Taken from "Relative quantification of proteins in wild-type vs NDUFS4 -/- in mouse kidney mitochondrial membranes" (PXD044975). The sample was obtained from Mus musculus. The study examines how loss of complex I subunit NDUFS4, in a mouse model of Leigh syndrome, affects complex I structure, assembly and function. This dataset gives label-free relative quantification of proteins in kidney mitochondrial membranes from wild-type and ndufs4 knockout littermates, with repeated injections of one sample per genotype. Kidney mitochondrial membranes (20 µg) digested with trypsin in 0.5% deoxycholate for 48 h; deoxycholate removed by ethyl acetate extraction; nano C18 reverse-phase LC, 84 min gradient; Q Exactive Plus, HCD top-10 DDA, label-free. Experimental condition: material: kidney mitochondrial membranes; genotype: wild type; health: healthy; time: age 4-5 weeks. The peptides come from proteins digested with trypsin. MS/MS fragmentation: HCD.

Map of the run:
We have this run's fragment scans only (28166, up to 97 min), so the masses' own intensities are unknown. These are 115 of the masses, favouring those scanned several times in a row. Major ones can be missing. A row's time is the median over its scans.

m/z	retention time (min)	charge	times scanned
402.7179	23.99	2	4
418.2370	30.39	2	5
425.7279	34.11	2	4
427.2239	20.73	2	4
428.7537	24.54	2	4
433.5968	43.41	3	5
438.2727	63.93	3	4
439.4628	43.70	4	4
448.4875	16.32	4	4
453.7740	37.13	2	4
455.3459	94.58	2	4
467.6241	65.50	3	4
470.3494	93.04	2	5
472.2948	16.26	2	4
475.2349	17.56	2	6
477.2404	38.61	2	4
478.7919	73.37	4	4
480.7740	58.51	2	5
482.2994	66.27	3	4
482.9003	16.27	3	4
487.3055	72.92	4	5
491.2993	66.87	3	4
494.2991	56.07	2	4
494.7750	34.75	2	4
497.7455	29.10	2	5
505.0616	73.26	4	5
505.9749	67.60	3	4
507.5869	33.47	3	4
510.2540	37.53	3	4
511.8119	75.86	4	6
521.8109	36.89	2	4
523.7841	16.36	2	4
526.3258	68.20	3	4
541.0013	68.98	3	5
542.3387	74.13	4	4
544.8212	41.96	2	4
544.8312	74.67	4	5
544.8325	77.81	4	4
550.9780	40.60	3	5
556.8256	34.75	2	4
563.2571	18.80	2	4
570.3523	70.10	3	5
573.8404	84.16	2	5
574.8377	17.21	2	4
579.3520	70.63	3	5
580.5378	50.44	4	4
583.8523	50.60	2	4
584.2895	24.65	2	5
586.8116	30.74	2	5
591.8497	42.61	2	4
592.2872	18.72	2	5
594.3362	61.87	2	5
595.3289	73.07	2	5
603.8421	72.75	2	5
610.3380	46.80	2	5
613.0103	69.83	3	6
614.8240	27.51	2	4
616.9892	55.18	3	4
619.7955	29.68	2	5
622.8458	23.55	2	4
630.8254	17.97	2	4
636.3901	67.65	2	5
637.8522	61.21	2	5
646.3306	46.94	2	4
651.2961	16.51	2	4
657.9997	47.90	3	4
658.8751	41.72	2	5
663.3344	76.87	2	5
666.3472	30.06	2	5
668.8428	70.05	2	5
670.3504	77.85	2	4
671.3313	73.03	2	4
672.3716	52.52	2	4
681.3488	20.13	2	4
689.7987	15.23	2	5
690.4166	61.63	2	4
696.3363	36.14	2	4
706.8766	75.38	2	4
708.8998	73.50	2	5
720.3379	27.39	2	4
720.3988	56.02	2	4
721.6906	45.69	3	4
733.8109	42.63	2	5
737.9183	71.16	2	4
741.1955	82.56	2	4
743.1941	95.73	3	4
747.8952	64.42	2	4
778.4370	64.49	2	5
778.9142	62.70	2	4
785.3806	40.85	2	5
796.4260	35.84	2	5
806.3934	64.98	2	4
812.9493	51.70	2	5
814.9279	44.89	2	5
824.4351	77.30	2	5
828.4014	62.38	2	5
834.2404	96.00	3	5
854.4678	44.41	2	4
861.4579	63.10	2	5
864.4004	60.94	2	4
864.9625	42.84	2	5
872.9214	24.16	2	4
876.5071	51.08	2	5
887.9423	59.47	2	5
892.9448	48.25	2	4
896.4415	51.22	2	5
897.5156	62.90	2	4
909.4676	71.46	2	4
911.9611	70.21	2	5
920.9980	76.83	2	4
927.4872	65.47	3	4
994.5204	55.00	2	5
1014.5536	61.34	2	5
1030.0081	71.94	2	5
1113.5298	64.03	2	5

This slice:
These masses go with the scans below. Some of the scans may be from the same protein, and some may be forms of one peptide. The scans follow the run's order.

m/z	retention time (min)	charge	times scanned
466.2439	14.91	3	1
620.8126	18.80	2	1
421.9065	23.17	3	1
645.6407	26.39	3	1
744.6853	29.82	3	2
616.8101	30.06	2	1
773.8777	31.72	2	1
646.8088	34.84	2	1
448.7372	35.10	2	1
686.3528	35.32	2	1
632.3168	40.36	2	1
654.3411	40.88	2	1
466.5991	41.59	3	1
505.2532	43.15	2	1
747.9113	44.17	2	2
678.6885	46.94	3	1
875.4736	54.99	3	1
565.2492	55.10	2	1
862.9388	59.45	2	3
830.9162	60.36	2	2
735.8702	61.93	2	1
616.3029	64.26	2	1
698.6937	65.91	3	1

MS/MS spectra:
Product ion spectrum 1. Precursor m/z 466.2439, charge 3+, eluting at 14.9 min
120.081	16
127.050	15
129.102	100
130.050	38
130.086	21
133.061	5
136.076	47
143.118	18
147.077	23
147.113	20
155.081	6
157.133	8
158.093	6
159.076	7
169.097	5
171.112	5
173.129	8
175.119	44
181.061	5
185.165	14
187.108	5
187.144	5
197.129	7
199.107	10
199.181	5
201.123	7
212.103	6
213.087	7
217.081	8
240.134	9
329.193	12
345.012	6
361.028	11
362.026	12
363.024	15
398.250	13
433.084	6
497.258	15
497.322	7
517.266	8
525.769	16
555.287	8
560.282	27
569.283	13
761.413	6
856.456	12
Peaks accounted for: 147.077 is y1, 398.250 is b4, 497.322 is b5, 856.456 is b8, 497.258 is b9^2+, 525.769 is b10^2+, 569.283 is b11^2+, 130.050 is y1-NH3, 120.081 is b2-NH3^2+, 560.282 is b11-H2O^2+
Sequence: RVAAVETEHGSIQ (very strong, 99%)
Source protein: Sarcosine dehydrogenase, mitochondrial (Sardh, Q99LB7)

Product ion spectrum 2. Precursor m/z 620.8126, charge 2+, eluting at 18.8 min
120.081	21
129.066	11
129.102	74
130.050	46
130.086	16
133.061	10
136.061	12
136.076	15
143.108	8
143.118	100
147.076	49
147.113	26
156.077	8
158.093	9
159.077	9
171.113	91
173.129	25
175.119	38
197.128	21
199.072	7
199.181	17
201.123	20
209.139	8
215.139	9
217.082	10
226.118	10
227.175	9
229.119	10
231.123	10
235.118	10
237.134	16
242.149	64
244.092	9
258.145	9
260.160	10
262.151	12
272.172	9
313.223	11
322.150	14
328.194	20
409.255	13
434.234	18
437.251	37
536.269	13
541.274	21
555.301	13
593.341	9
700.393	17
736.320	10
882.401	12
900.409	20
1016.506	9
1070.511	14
Peaks accounted for: 147.076 is y1, 260.160 is y2, 541.274 is y5, 900.409 is y8, 1070.511 is y10, 171.113 is b2, 242.149 is b3, 129.066 is y1-H2O, 130.050 is y1-NH3, 882.401 is y8-H2O, 143.118 is a2, 258.145 is internal-GSI
Sequence: VAAVETEHGSIQ (very strong, 99%)
Source protein: Sarcosine dehydrogenase, mitochondrial (Sardh, Q99LB7)

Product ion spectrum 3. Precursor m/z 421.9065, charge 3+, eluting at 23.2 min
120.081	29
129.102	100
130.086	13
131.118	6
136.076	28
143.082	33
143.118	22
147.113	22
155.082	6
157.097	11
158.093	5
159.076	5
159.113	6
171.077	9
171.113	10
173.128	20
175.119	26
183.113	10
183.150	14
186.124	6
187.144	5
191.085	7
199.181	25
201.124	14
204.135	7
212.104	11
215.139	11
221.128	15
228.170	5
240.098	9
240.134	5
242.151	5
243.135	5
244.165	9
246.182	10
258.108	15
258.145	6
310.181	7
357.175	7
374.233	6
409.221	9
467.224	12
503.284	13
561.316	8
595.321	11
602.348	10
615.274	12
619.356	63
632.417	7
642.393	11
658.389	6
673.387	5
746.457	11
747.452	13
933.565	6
Peaks accounted for: 175.119 is y1, 409.221 is y3, 619.356 is y5, 310.181 is y5^2+, 747.452 is y6, 374.233 is y6^2+, 933.565 is y8, 561.316 is y10^2+, 143.082 is b2, 158.093 is y1-NH3, 212.104 is b3-H2O, 120.081 is imm(F)
Sequence: AASTSVKPIFSR (very strong, 99%)
Source protein: NADH dehydrogenase [ubiquinone] 1 alpha subcomplex subunit 6 (Ndufa6, Q9CQZ5)

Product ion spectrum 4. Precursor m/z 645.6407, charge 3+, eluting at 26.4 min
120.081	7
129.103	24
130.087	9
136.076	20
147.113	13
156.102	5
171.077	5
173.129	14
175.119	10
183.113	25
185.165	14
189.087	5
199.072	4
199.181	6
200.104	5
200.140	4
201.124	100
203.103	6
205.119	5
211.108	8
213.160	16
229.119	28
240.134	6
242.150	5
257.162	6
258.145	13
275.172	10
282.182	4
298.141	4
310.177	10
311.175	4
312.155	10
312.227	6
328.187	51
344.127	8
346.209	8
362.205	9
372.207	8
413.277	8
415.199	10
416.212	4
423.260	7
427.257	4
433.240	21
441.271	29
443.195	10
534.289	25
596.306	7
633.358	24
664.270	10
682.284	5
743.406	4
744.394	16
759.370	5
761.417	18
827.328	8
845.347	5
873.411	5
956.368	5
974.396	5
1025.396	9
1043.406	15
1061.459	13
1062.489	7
Peaks accounted for: 147.113 is y1, 275.172 is y2, 346.209 is y3, 433.240 is y4, 534.289 is y5, 633.358 is y6, 761.417 is y7, 229.119 is b2, 682.284 is b6, 845.347 is b7, 974.396 is b8, 129.103 is y1-H2O, 130.087 is y1-NH3, 257.162 is y2-H2O, 258.145 is y2-NH3, 416.212 is y4-NH3, 743.406 is y7-H2O, 744.394 is y7-NH3, 372.207 is y7-H2O^2+, 211.108 is b2-H2O, 298.141 is b3-H2O, 664.270 is b6-H2O, 827.328 is b7-H2O, 956.368 is b8-H2O, 1043.406 is b9-H2O, 201.124 is a2, 171.077 is internal-TS-H2O, 189.087 is internal-TS, 200.104 is internal-AQ, 242.150 is internal-IQ, 136.076 is imm(Y)
Sequence: EVSDHNYESIQVTSAQK (very strong, 99%)
Source protein: Delta(3,5)-Delta(2,4)-dienoyl-CoA isomerase, mitochondrial (Ech1, O35459)

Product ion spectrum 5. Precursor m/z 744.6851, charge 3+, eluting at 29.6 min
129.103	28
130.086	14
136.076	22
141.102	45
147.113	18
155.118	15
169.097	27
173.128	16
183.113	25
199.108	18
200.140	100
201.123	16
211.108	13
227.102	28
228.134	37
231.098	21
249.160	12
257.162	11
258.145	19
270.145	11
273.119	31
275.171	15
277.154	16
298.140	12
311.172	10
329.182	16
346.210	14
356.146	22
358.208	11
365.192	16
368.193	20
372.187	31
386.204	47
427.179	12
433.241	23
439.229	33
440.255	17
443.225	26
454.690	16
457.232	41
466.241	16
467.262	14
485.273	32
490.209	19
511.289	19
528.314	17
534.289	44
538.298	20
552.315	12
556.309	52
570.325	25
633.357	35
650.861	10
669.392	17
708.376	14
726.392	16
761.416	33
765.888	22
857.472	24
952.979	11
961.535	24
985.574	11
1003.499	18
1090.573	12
Against scan 4, this peptide measures about 297.13 Da heavier. Recurring here: that scan's y1, y2, y3, y4, y5, y6 and y7.
Peaks accounted for: 147.113 is y1, 275.171 is y2, 346.210 is y3, 433.241 is y4, 534.289 is y5, 633.357 is y6, 761.416 is y7, 961.535 is y9, 1090.573 is y10, 169.097 is b2, 298.140 is b3, 427.179 is b4, 490.209 is b9^2+, 129.103 is y1-H2O, 130.086 is y1-NH3, 257.162 is y2-H2O, 258.145 is y2-NH3, 329.182 is y3-NH3, 857.472 is y8-NH3, 141.102 is a2, 270.145 is a3, 356.146 is internal-PEE, 136.076 is imm(Y)
Sequence: APEEVSDHNYESIQVTSAQK (very strong, 99%)
Source protein: Delta(3,5)-Delta(2,4)-dienoyl-CoA isomerase, mitochondrial (Ech1, O35459)

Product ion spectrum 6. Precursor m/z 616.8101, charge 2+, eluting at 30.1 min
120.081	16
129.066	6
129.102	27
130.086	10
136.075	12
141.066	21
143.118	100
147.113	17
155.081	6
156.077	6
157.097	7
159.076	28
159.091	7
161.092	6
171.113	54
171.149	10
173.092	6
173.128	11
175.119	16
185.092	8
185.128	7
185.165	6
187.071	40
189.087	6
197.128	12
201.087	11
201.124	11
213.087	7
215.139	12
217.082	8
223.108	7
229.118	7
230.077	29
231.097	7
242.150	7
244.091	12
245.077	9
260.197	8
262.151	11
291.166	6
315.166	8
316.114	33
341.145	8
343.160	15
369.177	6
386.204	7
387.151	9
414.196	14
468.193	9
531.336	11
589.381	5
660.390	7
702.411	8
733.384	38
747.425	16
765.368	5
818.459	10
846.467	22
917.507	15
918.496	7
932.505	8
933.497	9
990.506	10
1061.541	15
Peaks accounted for: 175.119 is y1, 262.151 is y2, 733.384 is y7, 846.467 is y8, 917.507 is y9, 187.071 is b2, 316.114 is b3, 387.151 is b4, 159.076 is a2
Sequence: ADEALDSGLVSR (very strong, 99%)
Source protein: Delta(3,5)-Delta(2,4)-dienoyl-CoA isomerase, mitochondrial (Ech1, O35459)

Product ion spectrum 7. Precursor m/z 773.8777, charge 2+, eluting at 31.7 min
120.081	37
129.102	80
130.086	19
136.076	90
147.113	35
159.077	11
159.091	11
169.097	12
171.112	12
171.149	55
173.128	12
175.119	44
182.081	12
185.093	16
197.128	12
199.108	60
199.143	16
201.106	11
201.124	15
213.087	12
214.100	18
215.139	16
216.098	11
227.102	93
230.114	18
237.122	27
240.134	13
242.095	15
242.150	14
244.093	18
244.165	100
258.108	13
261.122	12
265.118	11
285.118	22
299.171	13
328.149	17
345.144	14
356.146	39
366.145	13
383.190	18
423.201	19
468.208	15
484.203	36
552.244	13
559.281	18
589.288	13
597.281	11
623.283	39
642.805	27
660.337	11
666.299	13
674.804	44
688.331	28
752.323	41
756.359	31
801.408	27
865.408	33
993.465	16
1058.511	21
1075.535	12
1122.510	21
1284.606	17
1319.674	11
Peaks accounted for: 175.119 is y1, 423.201 is y3, 552.244 is y4, 623.283 is y5, 752.323 is y6, 865.408 is y7, 993.465 is y8, 1122.510 is y9, 674.804 is y11^2+, 199.143 is b2, 559.281 is y5-CH4SO, 801.408 is y7-CH4SO, 1058.511 is y9-CH4SO, 1284.606 is y11-CH4SO, 642.805 is y11-CH4SO^2+, 666.299 is y11-NH3^2+, 171.149 is a2, 356.146 is internal-PEE, 484.203 is internal-PEEQ
Sequence: VVPEEQLEAETM(ox)R (very strong, 99%)
Source protein: Enoyl-CoA hydratase domain-containing protein 3, mitochondrial (Echdc3, Q9D7J9)

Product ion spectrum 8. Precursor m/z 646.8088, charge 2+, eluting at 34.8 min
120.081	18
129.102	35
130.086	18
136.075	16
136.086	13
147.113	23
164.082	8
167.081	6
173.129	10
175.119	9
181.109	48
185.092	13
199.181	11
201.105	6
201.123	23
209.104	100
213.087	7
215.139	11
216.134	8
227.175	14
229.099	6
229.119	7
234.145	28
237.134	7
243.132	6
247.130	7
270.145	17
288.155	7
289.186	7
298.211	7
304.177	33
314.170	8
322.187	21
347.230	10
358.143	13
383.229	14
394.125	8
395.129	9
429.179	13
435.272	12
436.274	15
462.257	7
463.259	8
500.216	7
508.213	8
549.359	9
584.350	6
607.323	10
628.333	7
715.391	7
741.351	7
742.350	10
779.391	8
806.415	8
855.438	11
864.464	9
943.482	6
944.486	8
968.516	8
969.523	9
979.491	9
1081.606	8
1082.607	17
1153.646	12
Peaks accounted for: 175.119 is y1, 607.323 is y5, 864.464 is y8, 979.491 is y9
Sequence: DTPDGSILMSTR (moderate, 70%)
Source protein: Solute carrier family 22 member 12 (Slc22a12, Q8CFZ5), if the peptide is right

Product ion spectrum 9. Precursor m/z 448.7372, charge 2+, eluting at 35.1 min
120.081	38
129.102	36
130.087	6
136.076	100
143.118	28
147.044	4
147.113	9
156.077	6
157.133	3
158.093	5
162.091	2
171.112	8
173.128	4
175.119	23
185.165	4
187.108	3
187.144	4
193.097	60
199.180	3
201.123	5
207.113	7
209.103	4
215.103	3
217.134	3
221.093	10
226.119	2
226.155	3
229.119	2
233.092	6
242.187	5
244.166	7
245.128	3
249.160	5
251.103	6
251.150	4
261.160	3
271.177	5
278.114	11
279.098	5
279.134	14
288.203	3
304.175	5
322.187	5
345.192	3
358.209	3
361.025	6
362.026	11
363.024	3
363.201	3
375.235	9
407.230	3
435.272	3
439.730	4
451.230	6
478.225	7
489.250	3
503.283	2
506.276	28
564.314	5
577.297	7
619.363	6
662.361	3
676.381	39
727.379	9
Peaks accounted for: 175.119 is y1, 288.203 is y2, 375.235 is y3, 506.276 is y4, 619.363 is y5, 676.381 is y6, 221.093 is b2, 278.114 is b3, 158.093 is y1-NH3, 271.177 is y2-NH3, 358.209 is y3-NH3, 489.250 is y4-NH3, 245.128 is y4-NH3^2+, 193.097 is a2, 439.730 is precursor-H2O^2+, 143.118 is internal-GI-CO, 171.112 is internal-GI, 173.128 is internal-SI-CO, 201.123 is internal-SI, 136.076 is imm(Y)
Sequence: GYGIMSIR (very strong, 99%)
Source protein: 2-oxoisovalerate dehydrogenase subunit alpha (Bckdha, Q3U3J1)

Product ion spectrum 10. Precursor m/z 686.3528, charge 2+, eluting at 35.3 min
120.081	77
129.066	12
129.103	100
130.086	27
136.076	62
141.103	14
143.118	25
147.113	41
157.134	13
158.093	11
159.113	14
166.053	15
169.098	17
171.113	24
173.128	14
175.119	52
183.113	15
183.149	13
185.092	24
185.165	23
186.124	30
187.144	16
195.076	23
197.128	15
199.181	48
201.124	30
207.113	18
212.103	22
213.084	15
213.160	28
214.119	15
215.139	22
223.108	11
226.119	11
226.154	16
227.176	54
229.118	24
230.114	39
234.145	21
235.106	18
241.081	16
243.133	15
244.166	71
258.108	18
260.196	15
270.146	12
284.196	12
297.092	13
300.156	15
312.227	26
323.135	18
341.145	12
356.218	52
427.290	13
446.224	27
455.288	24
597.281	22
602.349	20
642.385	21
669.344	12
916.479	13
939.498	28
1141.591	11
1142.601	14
Peaks accounted for: 147.113 is y1, 244.166 is y2, 642.385 is y6, 1141.591 is y10, 129.103 is y1-H2O, 130.086 is y1-NH3, 226.154 is y2-H2O, 213.084 is b2-H2O, 341.145 is b3-H2O, 1142.601 is y10 M+1
Sequence: ETQEELGLEVPK (strong, 90%)
Source protein: Mitochondrial coenzyme A diphosphatase NUDT8 (Nudt8, Q9CR24)

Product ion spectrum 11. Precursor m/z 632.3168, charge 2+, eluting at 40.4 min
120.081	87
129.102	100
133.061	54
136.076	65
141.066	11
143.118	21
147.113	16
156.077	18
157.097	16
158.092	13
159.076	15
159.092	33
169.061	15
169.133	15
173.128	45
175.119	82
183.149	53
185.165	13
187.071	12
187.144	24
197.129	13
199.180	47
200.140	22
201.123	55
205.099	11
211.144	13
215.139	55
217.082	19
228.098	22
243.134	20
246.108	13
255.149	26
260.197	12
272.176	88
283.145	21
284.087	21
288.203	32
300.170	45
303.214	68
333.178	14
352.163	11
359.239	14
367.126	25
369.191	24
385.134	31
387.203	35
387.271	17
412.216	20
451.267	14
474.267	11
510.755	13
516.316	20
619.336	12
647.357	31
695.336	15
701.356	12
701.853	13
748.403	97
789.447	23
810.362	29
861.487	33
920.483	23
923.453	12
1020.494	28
Peaks accounted for: 175.119 is y1, 288.203 is y2, 387.271 is y3, 516.316 is y4, 647.357 is y5, 748.403 is y6, 861.487 is y7, 187.071 is b2, 158.092 is y1-NH3, 169.061 is b2-H2O, 284.087 is b3-H2O, 385.134 is b4-H2O, 159.076 is a2
Sequence: EGDTLTMEVLR (very strong, 99%)
Source protein: Solute carrier family 22 member 12 (Slc22a12, Q8CFZ5)

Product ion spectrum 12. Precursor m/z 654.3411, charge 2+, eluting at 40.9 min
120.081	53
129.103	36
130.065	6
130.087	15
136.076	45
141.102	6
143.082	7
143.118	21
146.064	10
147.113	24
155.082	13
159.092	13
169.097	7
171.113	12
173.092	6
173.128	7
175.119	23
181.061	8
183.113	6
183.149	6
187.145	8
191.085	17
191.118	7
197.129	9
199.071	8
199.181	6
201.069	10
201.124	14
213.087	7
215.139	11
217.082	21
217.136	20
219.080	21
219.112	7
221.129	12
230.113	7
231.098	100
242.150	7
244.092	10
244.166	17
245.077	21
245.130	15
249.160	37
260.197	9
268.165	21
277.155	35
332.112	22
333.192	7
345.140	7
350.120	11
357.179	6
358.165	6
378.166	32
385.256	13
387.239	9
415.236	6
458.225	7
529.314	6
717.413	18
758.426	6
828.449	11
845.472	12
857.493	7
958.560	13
Peaks accounted for: 147.113 is y1, 260.197 is y2, 717.413 is y6, 845.472 is y7, 958.560 is y8, 219.080 is b2, 350.120 is b3, 129.103 is y1-H2O, 130.087 is y1-NH3, 828.449 is y7-NH3, 201.069 is b2-H2O, 332.112 is b3-H2O, 191.085 is a2
Sequence: MSMLQTQDIIK (very strong, 99%)
Source protein: Delta(3,5)-Delta(2,4)-dienoyl-CoA isomerase, mitochondrial (Ech1, O35459)

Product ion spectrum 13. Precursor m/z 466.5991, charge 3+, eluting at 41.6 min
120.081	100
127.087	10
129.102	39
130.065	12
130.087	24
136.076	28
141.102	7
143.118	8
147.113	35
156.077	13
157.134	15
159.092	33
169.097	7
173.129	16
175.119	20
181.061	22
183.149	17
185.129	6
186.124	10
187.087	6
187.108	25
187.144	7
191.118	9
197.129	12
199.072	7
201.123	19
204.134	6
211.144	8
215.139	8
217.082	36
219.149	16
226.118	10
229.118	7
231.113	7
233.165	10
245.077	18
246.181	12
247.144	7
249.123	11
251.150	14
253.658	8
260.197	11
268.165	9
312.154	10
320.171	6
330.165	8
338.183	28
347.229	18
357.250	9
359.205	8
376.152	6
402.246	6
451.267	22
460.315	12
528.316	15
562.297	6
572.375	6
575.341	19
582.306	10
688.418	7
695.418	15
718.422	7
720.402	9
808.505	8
Peaks accounted for: 147.113 is y1, 246.181 is y2, 347.229 is y3, 460.315 is y4, 575.341 is y5, 688.418 is y6, 201.123 is b2, 338.183 is b3, 451.267 is b4, 582.306 is b5, 129.102 is y1-H2O, 130.087 is y1-NH3, 320.171 is b3-H2O, 173.129 is a2, 312.154 is internal-DIT-H2O, 330.165 is internal-DIT
Sequence: TVHLMQLDITVK (very strong, 99%)
Source protein: NADH dehydrogenase [ubiquinone] 1 alpha subcomplex subunit 6 (Ndufa6, Q9CQZ5)

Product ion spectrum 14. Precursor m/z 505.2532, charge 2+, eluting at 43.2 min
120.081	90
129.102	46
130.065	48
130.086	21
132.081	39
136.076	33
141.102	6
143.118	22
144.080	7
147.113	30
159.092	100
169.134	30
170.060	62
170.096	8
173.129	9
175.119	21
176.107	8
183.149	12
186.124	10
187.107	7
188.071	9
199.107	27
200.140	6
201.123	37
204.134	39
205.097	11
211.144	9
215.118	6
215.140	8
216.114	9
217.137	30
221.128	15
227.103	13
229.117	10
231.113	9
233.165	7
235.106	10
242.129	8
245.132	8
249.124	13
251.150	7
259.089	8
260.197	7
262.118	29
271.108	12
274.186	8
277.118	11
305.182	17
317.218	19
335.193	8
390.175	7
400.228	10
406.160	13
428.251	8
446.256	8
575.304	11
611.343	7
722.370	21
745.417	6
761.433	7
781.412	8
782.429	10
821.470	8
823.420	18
Peaks accounted for: 147.113 is y1, 204.134 is y2, 317.218 is y3, 446.256 is y4, 575.304 is y5, 722.370 is y6, 823.420 is y7, 129.102 is y1-H2O, 130.086 is y1-NH3, 186.124 is y2-H2O, 187.107 is y2-NH3, 428.251 is y4-H2O, 215.118 is y4-NH3^2+, 406.160 is internal-FEE, 120.081 is imm(F), 159.092 is imm(W)
Sequence: WTFEELGK (very strong, 98%)
Source protein: Acyl-coenzyme A synthetase ACSM5, mitochondrial (Acsm5, Q8BGA8)

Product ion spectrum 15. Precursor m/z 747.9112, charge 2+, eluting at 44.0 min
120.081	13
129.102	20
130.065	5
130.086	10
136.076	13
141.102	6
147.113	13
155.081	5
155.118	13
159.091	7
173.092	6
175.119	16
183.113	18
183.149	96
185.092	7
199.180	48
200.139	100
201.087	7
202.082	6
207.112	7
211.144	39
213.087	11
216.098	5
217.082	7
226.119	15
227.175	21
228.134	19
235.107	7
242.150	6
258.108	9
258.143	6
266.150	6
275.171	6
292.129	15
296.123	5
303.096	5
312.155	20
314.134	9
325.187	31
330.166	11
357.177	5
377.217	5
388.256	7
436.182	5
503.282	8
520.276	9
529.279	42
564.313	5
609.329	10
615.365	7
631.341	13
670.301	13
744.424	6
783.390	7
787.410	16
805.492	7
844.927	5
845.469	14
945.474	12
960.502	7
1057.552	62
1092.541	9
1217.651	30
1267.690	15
Peaks accounted for: 147.113 is y1, 275.171 is y2, 388.256 is y3, 503.282 is y4, 631.341 is y5, 744.424 is y6, 845.469 is y7, 960.502 is y8, 1057.552 is y9, 529.279 is y9^2+, 1267.690 is y11, 228.134 is b2, 325.187 is b3, 129.102 is y1-H2O, 130.086 is y1-NH3, 258.143 is y2-NH3, 520.276 is y9-H2O^2+, 200.139 is a2, 296.123 is internal-PDT-H2O, 312.155 is internal-DTI-H2O, 314.134 is internal-PDT, 330.166 is internal-DTI, 357.177 is internal-IQD, 670.301 is internal-PDTIQD
Sequence: NLPLPDTIQDIQK (very strong, 99%)
Source protein: Solute carrier family 22 member 12 (Slc22a12, Q8CFZ5)

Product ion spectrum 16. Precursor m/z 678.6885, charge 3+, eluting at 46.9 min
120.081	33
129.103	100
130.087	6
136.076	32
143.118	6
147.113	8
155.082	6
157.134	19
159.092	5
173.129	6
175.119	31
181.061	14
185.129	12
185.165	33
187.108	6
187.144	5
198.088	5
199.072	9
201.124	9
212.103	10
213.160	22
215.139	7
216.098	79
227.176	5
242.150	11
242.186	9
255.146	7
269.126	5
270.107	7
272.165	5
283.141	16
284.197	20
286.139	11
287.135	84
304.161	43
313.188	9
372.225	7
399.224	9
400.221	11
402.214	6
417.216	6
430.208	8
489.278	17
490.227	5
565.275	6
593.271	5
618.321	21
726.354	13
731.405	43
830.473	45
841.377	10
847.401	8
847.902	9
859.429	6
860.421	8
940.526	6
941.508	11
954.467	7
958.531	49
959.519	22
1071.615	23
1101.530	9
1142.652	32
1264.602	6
Peaks accounted for: 175.119 is y1, 304.161 is y2, 490.227 is y4, 726.354 is y6, 841.377 is y7, 954.467 is y8, 1101.530 is y9, 1264.602 is y10, 847.401 is y15^2+, 565.275 is y15^3+, 213.160 is b2, 287.135 is y2-NH3, 185.165 is a2, 212.103 is internal-PGG, 283.141 is internal-PGGA, 286.139 is internal-VAD, 430.208 is internal-PGGAF, 593.271 is internal-PGGAFY, 120.081 is imm(F), 136.076 is imm(Y), 847.902 is y15^2+ M+1
Sequence: VLKPGGAFYFIDHVADER (very strong, 99%)
Source protein: a variant or close relative of UbiE1 (Tmt1a, Q1XG79)

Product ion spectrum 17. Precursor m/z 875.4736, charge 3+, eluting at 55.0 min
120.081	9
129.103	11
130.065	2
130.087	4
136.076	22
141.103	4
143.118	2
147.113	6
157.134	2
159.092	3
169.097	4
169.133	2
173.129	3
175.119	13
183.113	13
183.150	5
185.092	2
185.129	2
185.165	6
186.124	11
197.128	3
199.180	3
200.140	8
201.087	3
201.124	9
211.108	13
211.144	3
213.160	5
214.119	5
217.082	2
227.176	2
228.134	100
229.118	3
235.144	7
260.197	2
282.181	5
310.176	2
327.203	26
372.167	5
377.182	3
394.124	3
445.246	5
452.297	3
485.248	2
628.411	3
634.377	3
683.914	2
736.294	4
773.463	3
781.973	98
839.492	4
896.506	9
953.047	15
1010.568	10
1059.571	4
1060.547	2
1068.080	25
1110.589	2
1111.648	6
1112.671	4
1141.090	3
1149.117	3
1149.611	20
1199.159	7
Peaks accounted for: 175.119 is y1, 628.411 is y5, 1111.648 is y10, 634.377 is y11^2+, 683.914 is y12^2+, 781.973 is y14^2+, 839.492 is y15^2+, 896.506 is y16^2+, 953.047 is y17^2+, 1010.568 is y18^2+, 1068.080 is y19^2+, 1149.611 is y20^2+, 1199.159 is y21^2+, 228.134 is b2, 327.203 is b3, 773.463 is y14-NH3^2+, 1059.571 is y19-NH3^2+, 1141.090 is y20-NH3^2+, 211.108 is b2-NH3, 310.176 is b3-NH3, 200.140 is a2, 169.133 is internal-PV-CO, 183.150 is internal-PL-CO, 186.124 is internal-NV-CO, 197.128 is internal-PV, 199.180 is internal-LL-CO, 201.124 is internal-DL-CO, 211.144 is internal-PL, 214.119 is internal-NV, 217.082 is internal-SE, 227.176 is internal-LL, 229.118 is internal-DL, 377.182 is internal-NVY, 394.124 is internal-YN(deam)D, 452.297 is internal-PVVR, 136.076 is imm(Y)
Sequence: INVYN(deam)DLNDPVVRPLGSENLLLR (very strong, 99%)
Source protein: Phospholipid-transporting ATPase IH (Atp11a, P98197)

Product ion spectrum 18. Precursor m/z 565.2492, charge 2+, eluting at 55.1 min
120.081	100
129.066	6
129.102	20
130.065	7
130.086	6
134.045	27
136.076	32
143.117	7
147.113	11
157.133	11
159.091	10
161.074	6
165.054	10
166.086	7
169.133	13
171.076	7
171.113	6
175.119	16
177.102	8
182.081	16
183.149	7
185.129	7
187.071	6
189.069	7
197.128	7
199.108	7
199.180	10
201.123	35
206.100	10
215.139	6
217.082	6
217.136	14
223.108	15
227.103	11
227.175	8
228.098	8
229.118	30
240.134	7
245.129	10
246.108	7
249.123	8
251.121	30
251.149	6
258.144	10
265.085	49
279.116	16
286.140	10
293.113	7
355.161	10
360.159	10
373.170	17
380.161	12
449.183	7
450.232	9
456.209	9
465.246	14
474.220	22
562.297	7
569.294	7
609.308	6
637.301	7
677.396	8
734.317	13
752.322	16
Peaks accounted for: 134.045 is y1, 265.085 is y2, 279.116 is b2, 380.161 is b3, 637.301 is b6, 752.322 is b7, 360.159 is y3-H2O, 449.183 is b4-H2O, 734.317 is b7-H2O, 251.121 is a2, 609.308 is a6, 228.098 is internal-TSG-H2O, 240.134 is internal-SGI-H2O, 246.108 is internal-TSG, 258.144 is internal-SGI, 286.140 is internal-GID, 373.170 is internal-SGID, 120.081 is imm(F)
Sequence: MFTSGIDLMD (very strong, 99%)
Source protein: Delta(3,5)-Delta(2,4)-dienoyl-CoA isomerase, mitochondrial (Ech1, O35459)

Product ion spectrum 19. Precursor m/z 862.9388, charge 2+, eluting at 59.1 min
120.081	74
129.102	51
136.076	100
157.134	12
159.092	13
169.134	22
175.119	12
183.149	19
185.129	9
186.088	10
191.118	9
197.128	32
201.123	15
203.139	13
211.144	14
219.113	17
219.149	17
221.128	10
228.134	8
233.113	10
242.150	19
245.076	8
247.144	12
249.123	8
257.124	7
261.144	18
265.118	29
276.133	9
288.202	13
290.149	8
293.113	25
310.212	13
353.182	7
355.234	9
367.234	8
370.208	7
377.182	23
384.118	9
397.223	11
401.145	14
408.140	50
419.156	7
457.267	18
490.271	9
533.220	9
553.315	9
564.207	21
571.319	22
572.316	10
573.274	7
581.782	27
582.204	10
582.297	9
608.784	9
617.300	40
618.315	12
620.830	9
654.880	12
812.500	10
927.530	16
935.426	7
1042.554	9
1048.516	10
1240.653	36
Peaks accounted for: 203.139 is y2, 247.144 is b2, 935.426 is b8, 1048.516 is b9, 581.782 is b10^2+, 617.300 is b11^2+, 185.129 is y2-H2O, 608.784 is b11-NH3^2+, 219.149 is a2, 257.124 is internal-NAA, 290.149 is internal-AAF, 370.208 is internal-LNAA, 120.081 is imm(F)
Sequence: VFQDKDAMLNAAFALA (strong, 85%)
Source protein: Delta(3,5)-Delta(2,4)-dienoyl-CoA isomerase, mitochondrial (Ech1, O35459)

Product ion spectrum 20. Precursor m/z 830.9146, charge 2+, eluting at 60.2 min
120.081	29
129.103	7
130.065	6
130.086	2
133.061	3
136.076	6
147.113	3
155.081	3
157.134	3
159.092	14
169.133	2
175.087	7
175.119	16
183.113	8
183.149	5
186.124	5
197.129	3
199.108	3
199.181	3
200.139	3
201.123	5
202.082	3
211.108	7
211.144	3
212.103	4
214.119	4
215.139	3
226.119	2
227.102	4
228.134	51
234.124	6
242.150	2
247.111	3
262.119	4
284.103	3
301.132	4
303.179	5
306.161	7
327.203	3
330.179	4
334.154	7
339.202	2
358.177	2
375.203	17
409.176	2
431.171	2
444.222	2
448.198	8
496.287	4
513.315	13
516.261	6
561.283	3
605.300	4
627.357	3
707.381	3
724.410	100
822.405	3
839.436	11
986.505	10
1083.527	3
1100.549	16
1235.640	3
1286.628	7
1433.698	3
Peaks accounted for: 175.119 is y1, 303.179 is y2, 513.315 is y4, 627.357 is y5, 724.410 is y6, 839.436 is y7, 986.505 is y8, 1100.549 is y9, 1286.628 is y10, 1433.698 is y11, 228.134 is b2, 375.203 is b3, 561.283 is b4, 496.287 is y4-NH3, 707.381 is y6-NH3, 1083.527 is y9-NH3, 211.108 is b2-NH3, 358.177 is b3-NH3, 200.139 is a2, 183.149 is internal-PL-CO, 211.144 is internal-PL, 212.103 is internal-PN, 234.124 is internal-NF-CO, 242.150 is internal-LQ, 262.119 is internal-NF, 301.132 is internal-WN, 306.161 is internal-FW-CO, 334.154 is internal-FW, 339.202 is internal-PLQ, 448.198 is internal-NFW, 120.081 is imm(F), 159.092 is imm(W)
Sequence: LNFWNFDPNPLQR (very strong, 99%)
Source protein: Sodium-coupled monocarboxylate transporter 1 (Slc5a8, Q8BYF6)

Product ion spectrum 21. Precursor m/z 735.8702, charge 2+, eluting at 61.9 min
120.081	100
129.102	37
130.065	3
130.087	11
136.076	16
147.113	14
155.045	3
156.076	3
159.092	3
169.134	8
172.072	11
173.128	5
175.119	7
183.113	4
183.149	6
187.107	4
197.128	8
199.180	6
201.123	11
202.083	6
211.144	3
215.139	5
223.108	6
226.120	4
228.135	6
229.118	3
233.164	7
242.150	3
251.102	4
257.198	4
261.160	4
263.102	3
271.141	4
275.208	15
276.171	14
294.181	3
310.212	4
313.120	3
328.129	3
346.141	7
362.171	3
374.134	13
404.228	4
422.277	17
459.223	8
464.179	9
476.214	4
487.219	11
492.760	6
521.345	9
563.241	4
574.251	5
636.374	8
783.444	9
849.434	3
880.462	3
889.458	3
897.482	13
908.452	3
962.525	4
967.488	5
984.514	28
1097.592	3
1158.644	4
Peaks accounted for: 147.113 is y1, 275.208 is y2, 422.277 is y3, 521.345 is y4, 636.374 is y5, 783.444 is y6, 897.482 is y7, 984.514 is y8, 492.760 is y8^2+, 1097.592 is y9, 374.134 is b3, 487.219 is b4, 574.251 is b5, 129.102 is y1-H2O, 130.087 is y1-NH3, 257.198 is y2-H2O, 880.462 is y7-NH3, 967.488 is y8-NH3, 346.141 is a3, 459.223 is a4, 173.128 is internal-LS-CO, 183.113 is internal-LS-H2O, 201.123 is internal-LS, 202.083 is internal-SN, 233.164 is internal-FL-CO, 261.160 is internal-FL, 263.102 is internal-DF, 276.171 is internal-FK, 362.171 is internal-FDV, 464.179 is internal-SNFD, 476.214 is internal-NFDV, 120.081 is imm(F)
Sequence: (pyro)-QDFLSNFDVFKK (very strong, 99%)
Source protein: Sodium-coupled monocarboxylate transporter 1 (Slc5a8, Q8BYF6)

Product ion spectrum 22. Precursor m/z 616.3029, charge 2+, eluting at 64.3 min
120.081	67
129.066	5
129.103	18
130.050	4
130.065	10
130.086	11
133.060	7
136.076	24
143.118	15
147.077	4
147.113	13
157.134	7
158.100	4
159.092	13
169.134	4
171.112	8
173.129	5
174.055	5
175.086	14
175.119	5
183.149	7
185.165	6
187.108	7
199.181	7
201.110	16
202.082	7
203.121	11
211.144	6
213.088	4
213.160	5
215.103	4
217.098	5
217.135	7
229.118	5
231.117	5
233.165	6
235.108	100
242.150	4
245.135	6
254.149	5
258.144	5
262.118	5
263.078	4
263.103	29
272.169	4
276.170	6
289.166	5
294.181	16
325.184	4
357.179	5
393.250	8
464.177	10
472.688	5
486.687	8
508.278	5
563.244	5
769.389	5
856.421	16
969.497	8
Peaks accounted for: 147.113 is y1, 294.181 is y2, 393.250 is y3, 508.278 is y4, 769.389 is y6, 856.421 is y7, 969.497 is y8, 263.103 is b2, 129.103 is y1-H2O, 130.086 is y1-NH3, 276.170 is y2-H2O, 235.108 is a2, 187.108 is internal-DV-CO, 202.082 is internal-SN, 215.103 is internal-DV, 262.118 is internal-NF, 464.177 is internal-SNFD, 120.081 is imm(F)
Sequence: DFLSNFDVFK (very strong, 99%)
Source protein: Sodium-coupled monocarboxylate transporter 1 (Slc5a8, Q8BYF6)

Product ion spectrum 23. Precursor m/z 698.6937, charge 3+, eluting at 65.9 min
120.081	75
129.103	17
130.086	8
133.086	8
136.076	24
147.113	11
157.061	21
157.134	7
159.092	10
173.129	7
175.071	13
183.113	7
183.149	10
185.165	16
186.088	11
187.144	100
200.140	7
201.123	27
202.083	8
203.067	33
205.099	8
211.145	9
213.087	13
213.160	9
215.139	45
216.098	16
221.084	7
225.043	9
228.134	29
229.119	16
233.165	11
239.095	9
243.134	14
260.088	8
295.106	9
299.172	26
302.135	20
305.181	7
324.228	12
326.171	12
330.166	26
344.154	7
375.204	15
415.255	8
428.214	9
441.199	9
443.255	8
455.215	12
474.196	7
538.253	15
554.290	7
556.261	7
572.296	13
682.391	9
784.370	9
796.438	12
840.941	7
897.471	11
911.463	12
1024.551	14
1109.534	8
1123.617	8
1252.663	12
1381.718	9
Peaks accounted for: 147.113 is y1, 682.391 is y5, 796.438 is y6, 911.463 is y7, 1024.551 is y8, 1123.617 is y9, 1252.663 is y10, 203.067 is b2, 302.135 is b3, 129.103 is y1-H2O, 130.086 is y1-NH3, 175.071 is a2, 299.172 is internal-LNA, 428.214 is internal-NALE, 474.196 is internal-DNPF, 120.081 is imm(F), 136.076 is imm(Y)
Sequence: SDVLNALEEVIDNPFYKK (very strong, 99%)
Source protein: a variant or close relative of UDP-glucuronosyltransferase 2B17 (Ugt2b17, P17717)

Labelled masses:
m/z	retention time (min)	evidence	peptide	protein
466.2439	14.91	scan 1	RVAAVETEHGSIQ	Sardh
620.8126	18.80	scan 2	VAAVETEHGSIQ	Sardh
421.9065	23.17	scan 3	AASTSVKPIFSR	Ndufa6
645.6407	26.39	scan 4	EVSDHNYESIQVTSAQK	Ech1
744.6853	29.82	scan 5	APEEVSDHNYESIQVTSAQK	Ech1
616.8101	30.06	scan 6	ADEALDSGLVSR	Ech1
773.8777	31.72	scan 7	VVPEEQLEAETM(ox)R	Echdc3
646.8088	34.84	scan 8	DTPDGSILMSTR (uncertain)	Slc22a12, if the peptide is right
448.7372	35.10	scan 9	GYGIMSIR	Bckdha
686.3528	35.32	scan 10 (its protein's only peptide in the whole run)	ETQEELGLEVPK	Nudt8 (rests on one peptide)
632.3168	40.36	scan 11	EGDTLTMEVLR	Slc22a12
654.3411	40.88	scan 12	MSMLQTQDIIK	Ech1
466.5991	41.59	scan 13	TVHLMQLDITVK	Ndufa6
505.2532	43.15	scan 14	WTFEELGK	Acsm5
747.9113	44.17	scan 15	NLPLPDTIQDIQK	Slc22a12
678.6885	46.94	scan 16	VLKPGGAFYFIDHVADER	a variant or close relative of Tmt1a
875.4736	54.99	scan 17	INVYN(deam)DLNDPVVRPLGSENLLLR	Atp11a
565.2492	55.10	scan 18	MFTSGIDLMD	Ech1
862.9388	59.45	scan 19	VFQDKDAMLNAAFALA	Ech1
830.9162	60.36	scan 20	LNFWNFDPNPLQR	Slc5a8
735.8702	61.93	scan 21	(pyro)-QDFLSNFDVFKK	Slc5a8
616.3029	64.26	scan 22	DFLSNFDVFK	Slc5a8
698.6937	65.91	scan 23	SDVLNALEEVIDNPFYKK	a variant or close relative of Ugt2b17

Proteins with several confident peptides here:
- Scans 1 and 2: 2 peptides of Sarcosine dehydrogenase, mitochondrial (Sardh, Q99LB7). These scans cover residues 252-264 of its 919 residues.
- Scans 3 and 13: 2 peptides of NADH dehydrogenase [ubiquinone] 1 alpha subcomplex subunit 6 (Ndufa6, Q9CQZ5). These scans cover residues 15-26 and 49-60 of its 131 residues.
- Scans 4, 5, 6, 12, 18 and 19: 6 peptides of Delta(3,5)-Delta(2,4)-dienoyl-CoA isomerase, mitochondrial (Ech1, O35459). These scans cover residues 45-64, 112-121, 233-260 and 298-308 of its 327 residues.
- Scans 11 and 15: 2 peptides of Solute carrier family 22 member 12 (Slc22a12, Q8CFZ5). These scans cover residues 311-321 and 520-532 of its 553 residues. Scan 8 may belong here too.
- Scans 20, 21 and 22: 3 peptides of Sodium-coupled monocarboxylate transporter 1 (Slc5a8, Q8BYF6). These scans cover residues 227-239 and 559-570 of its 611 residues.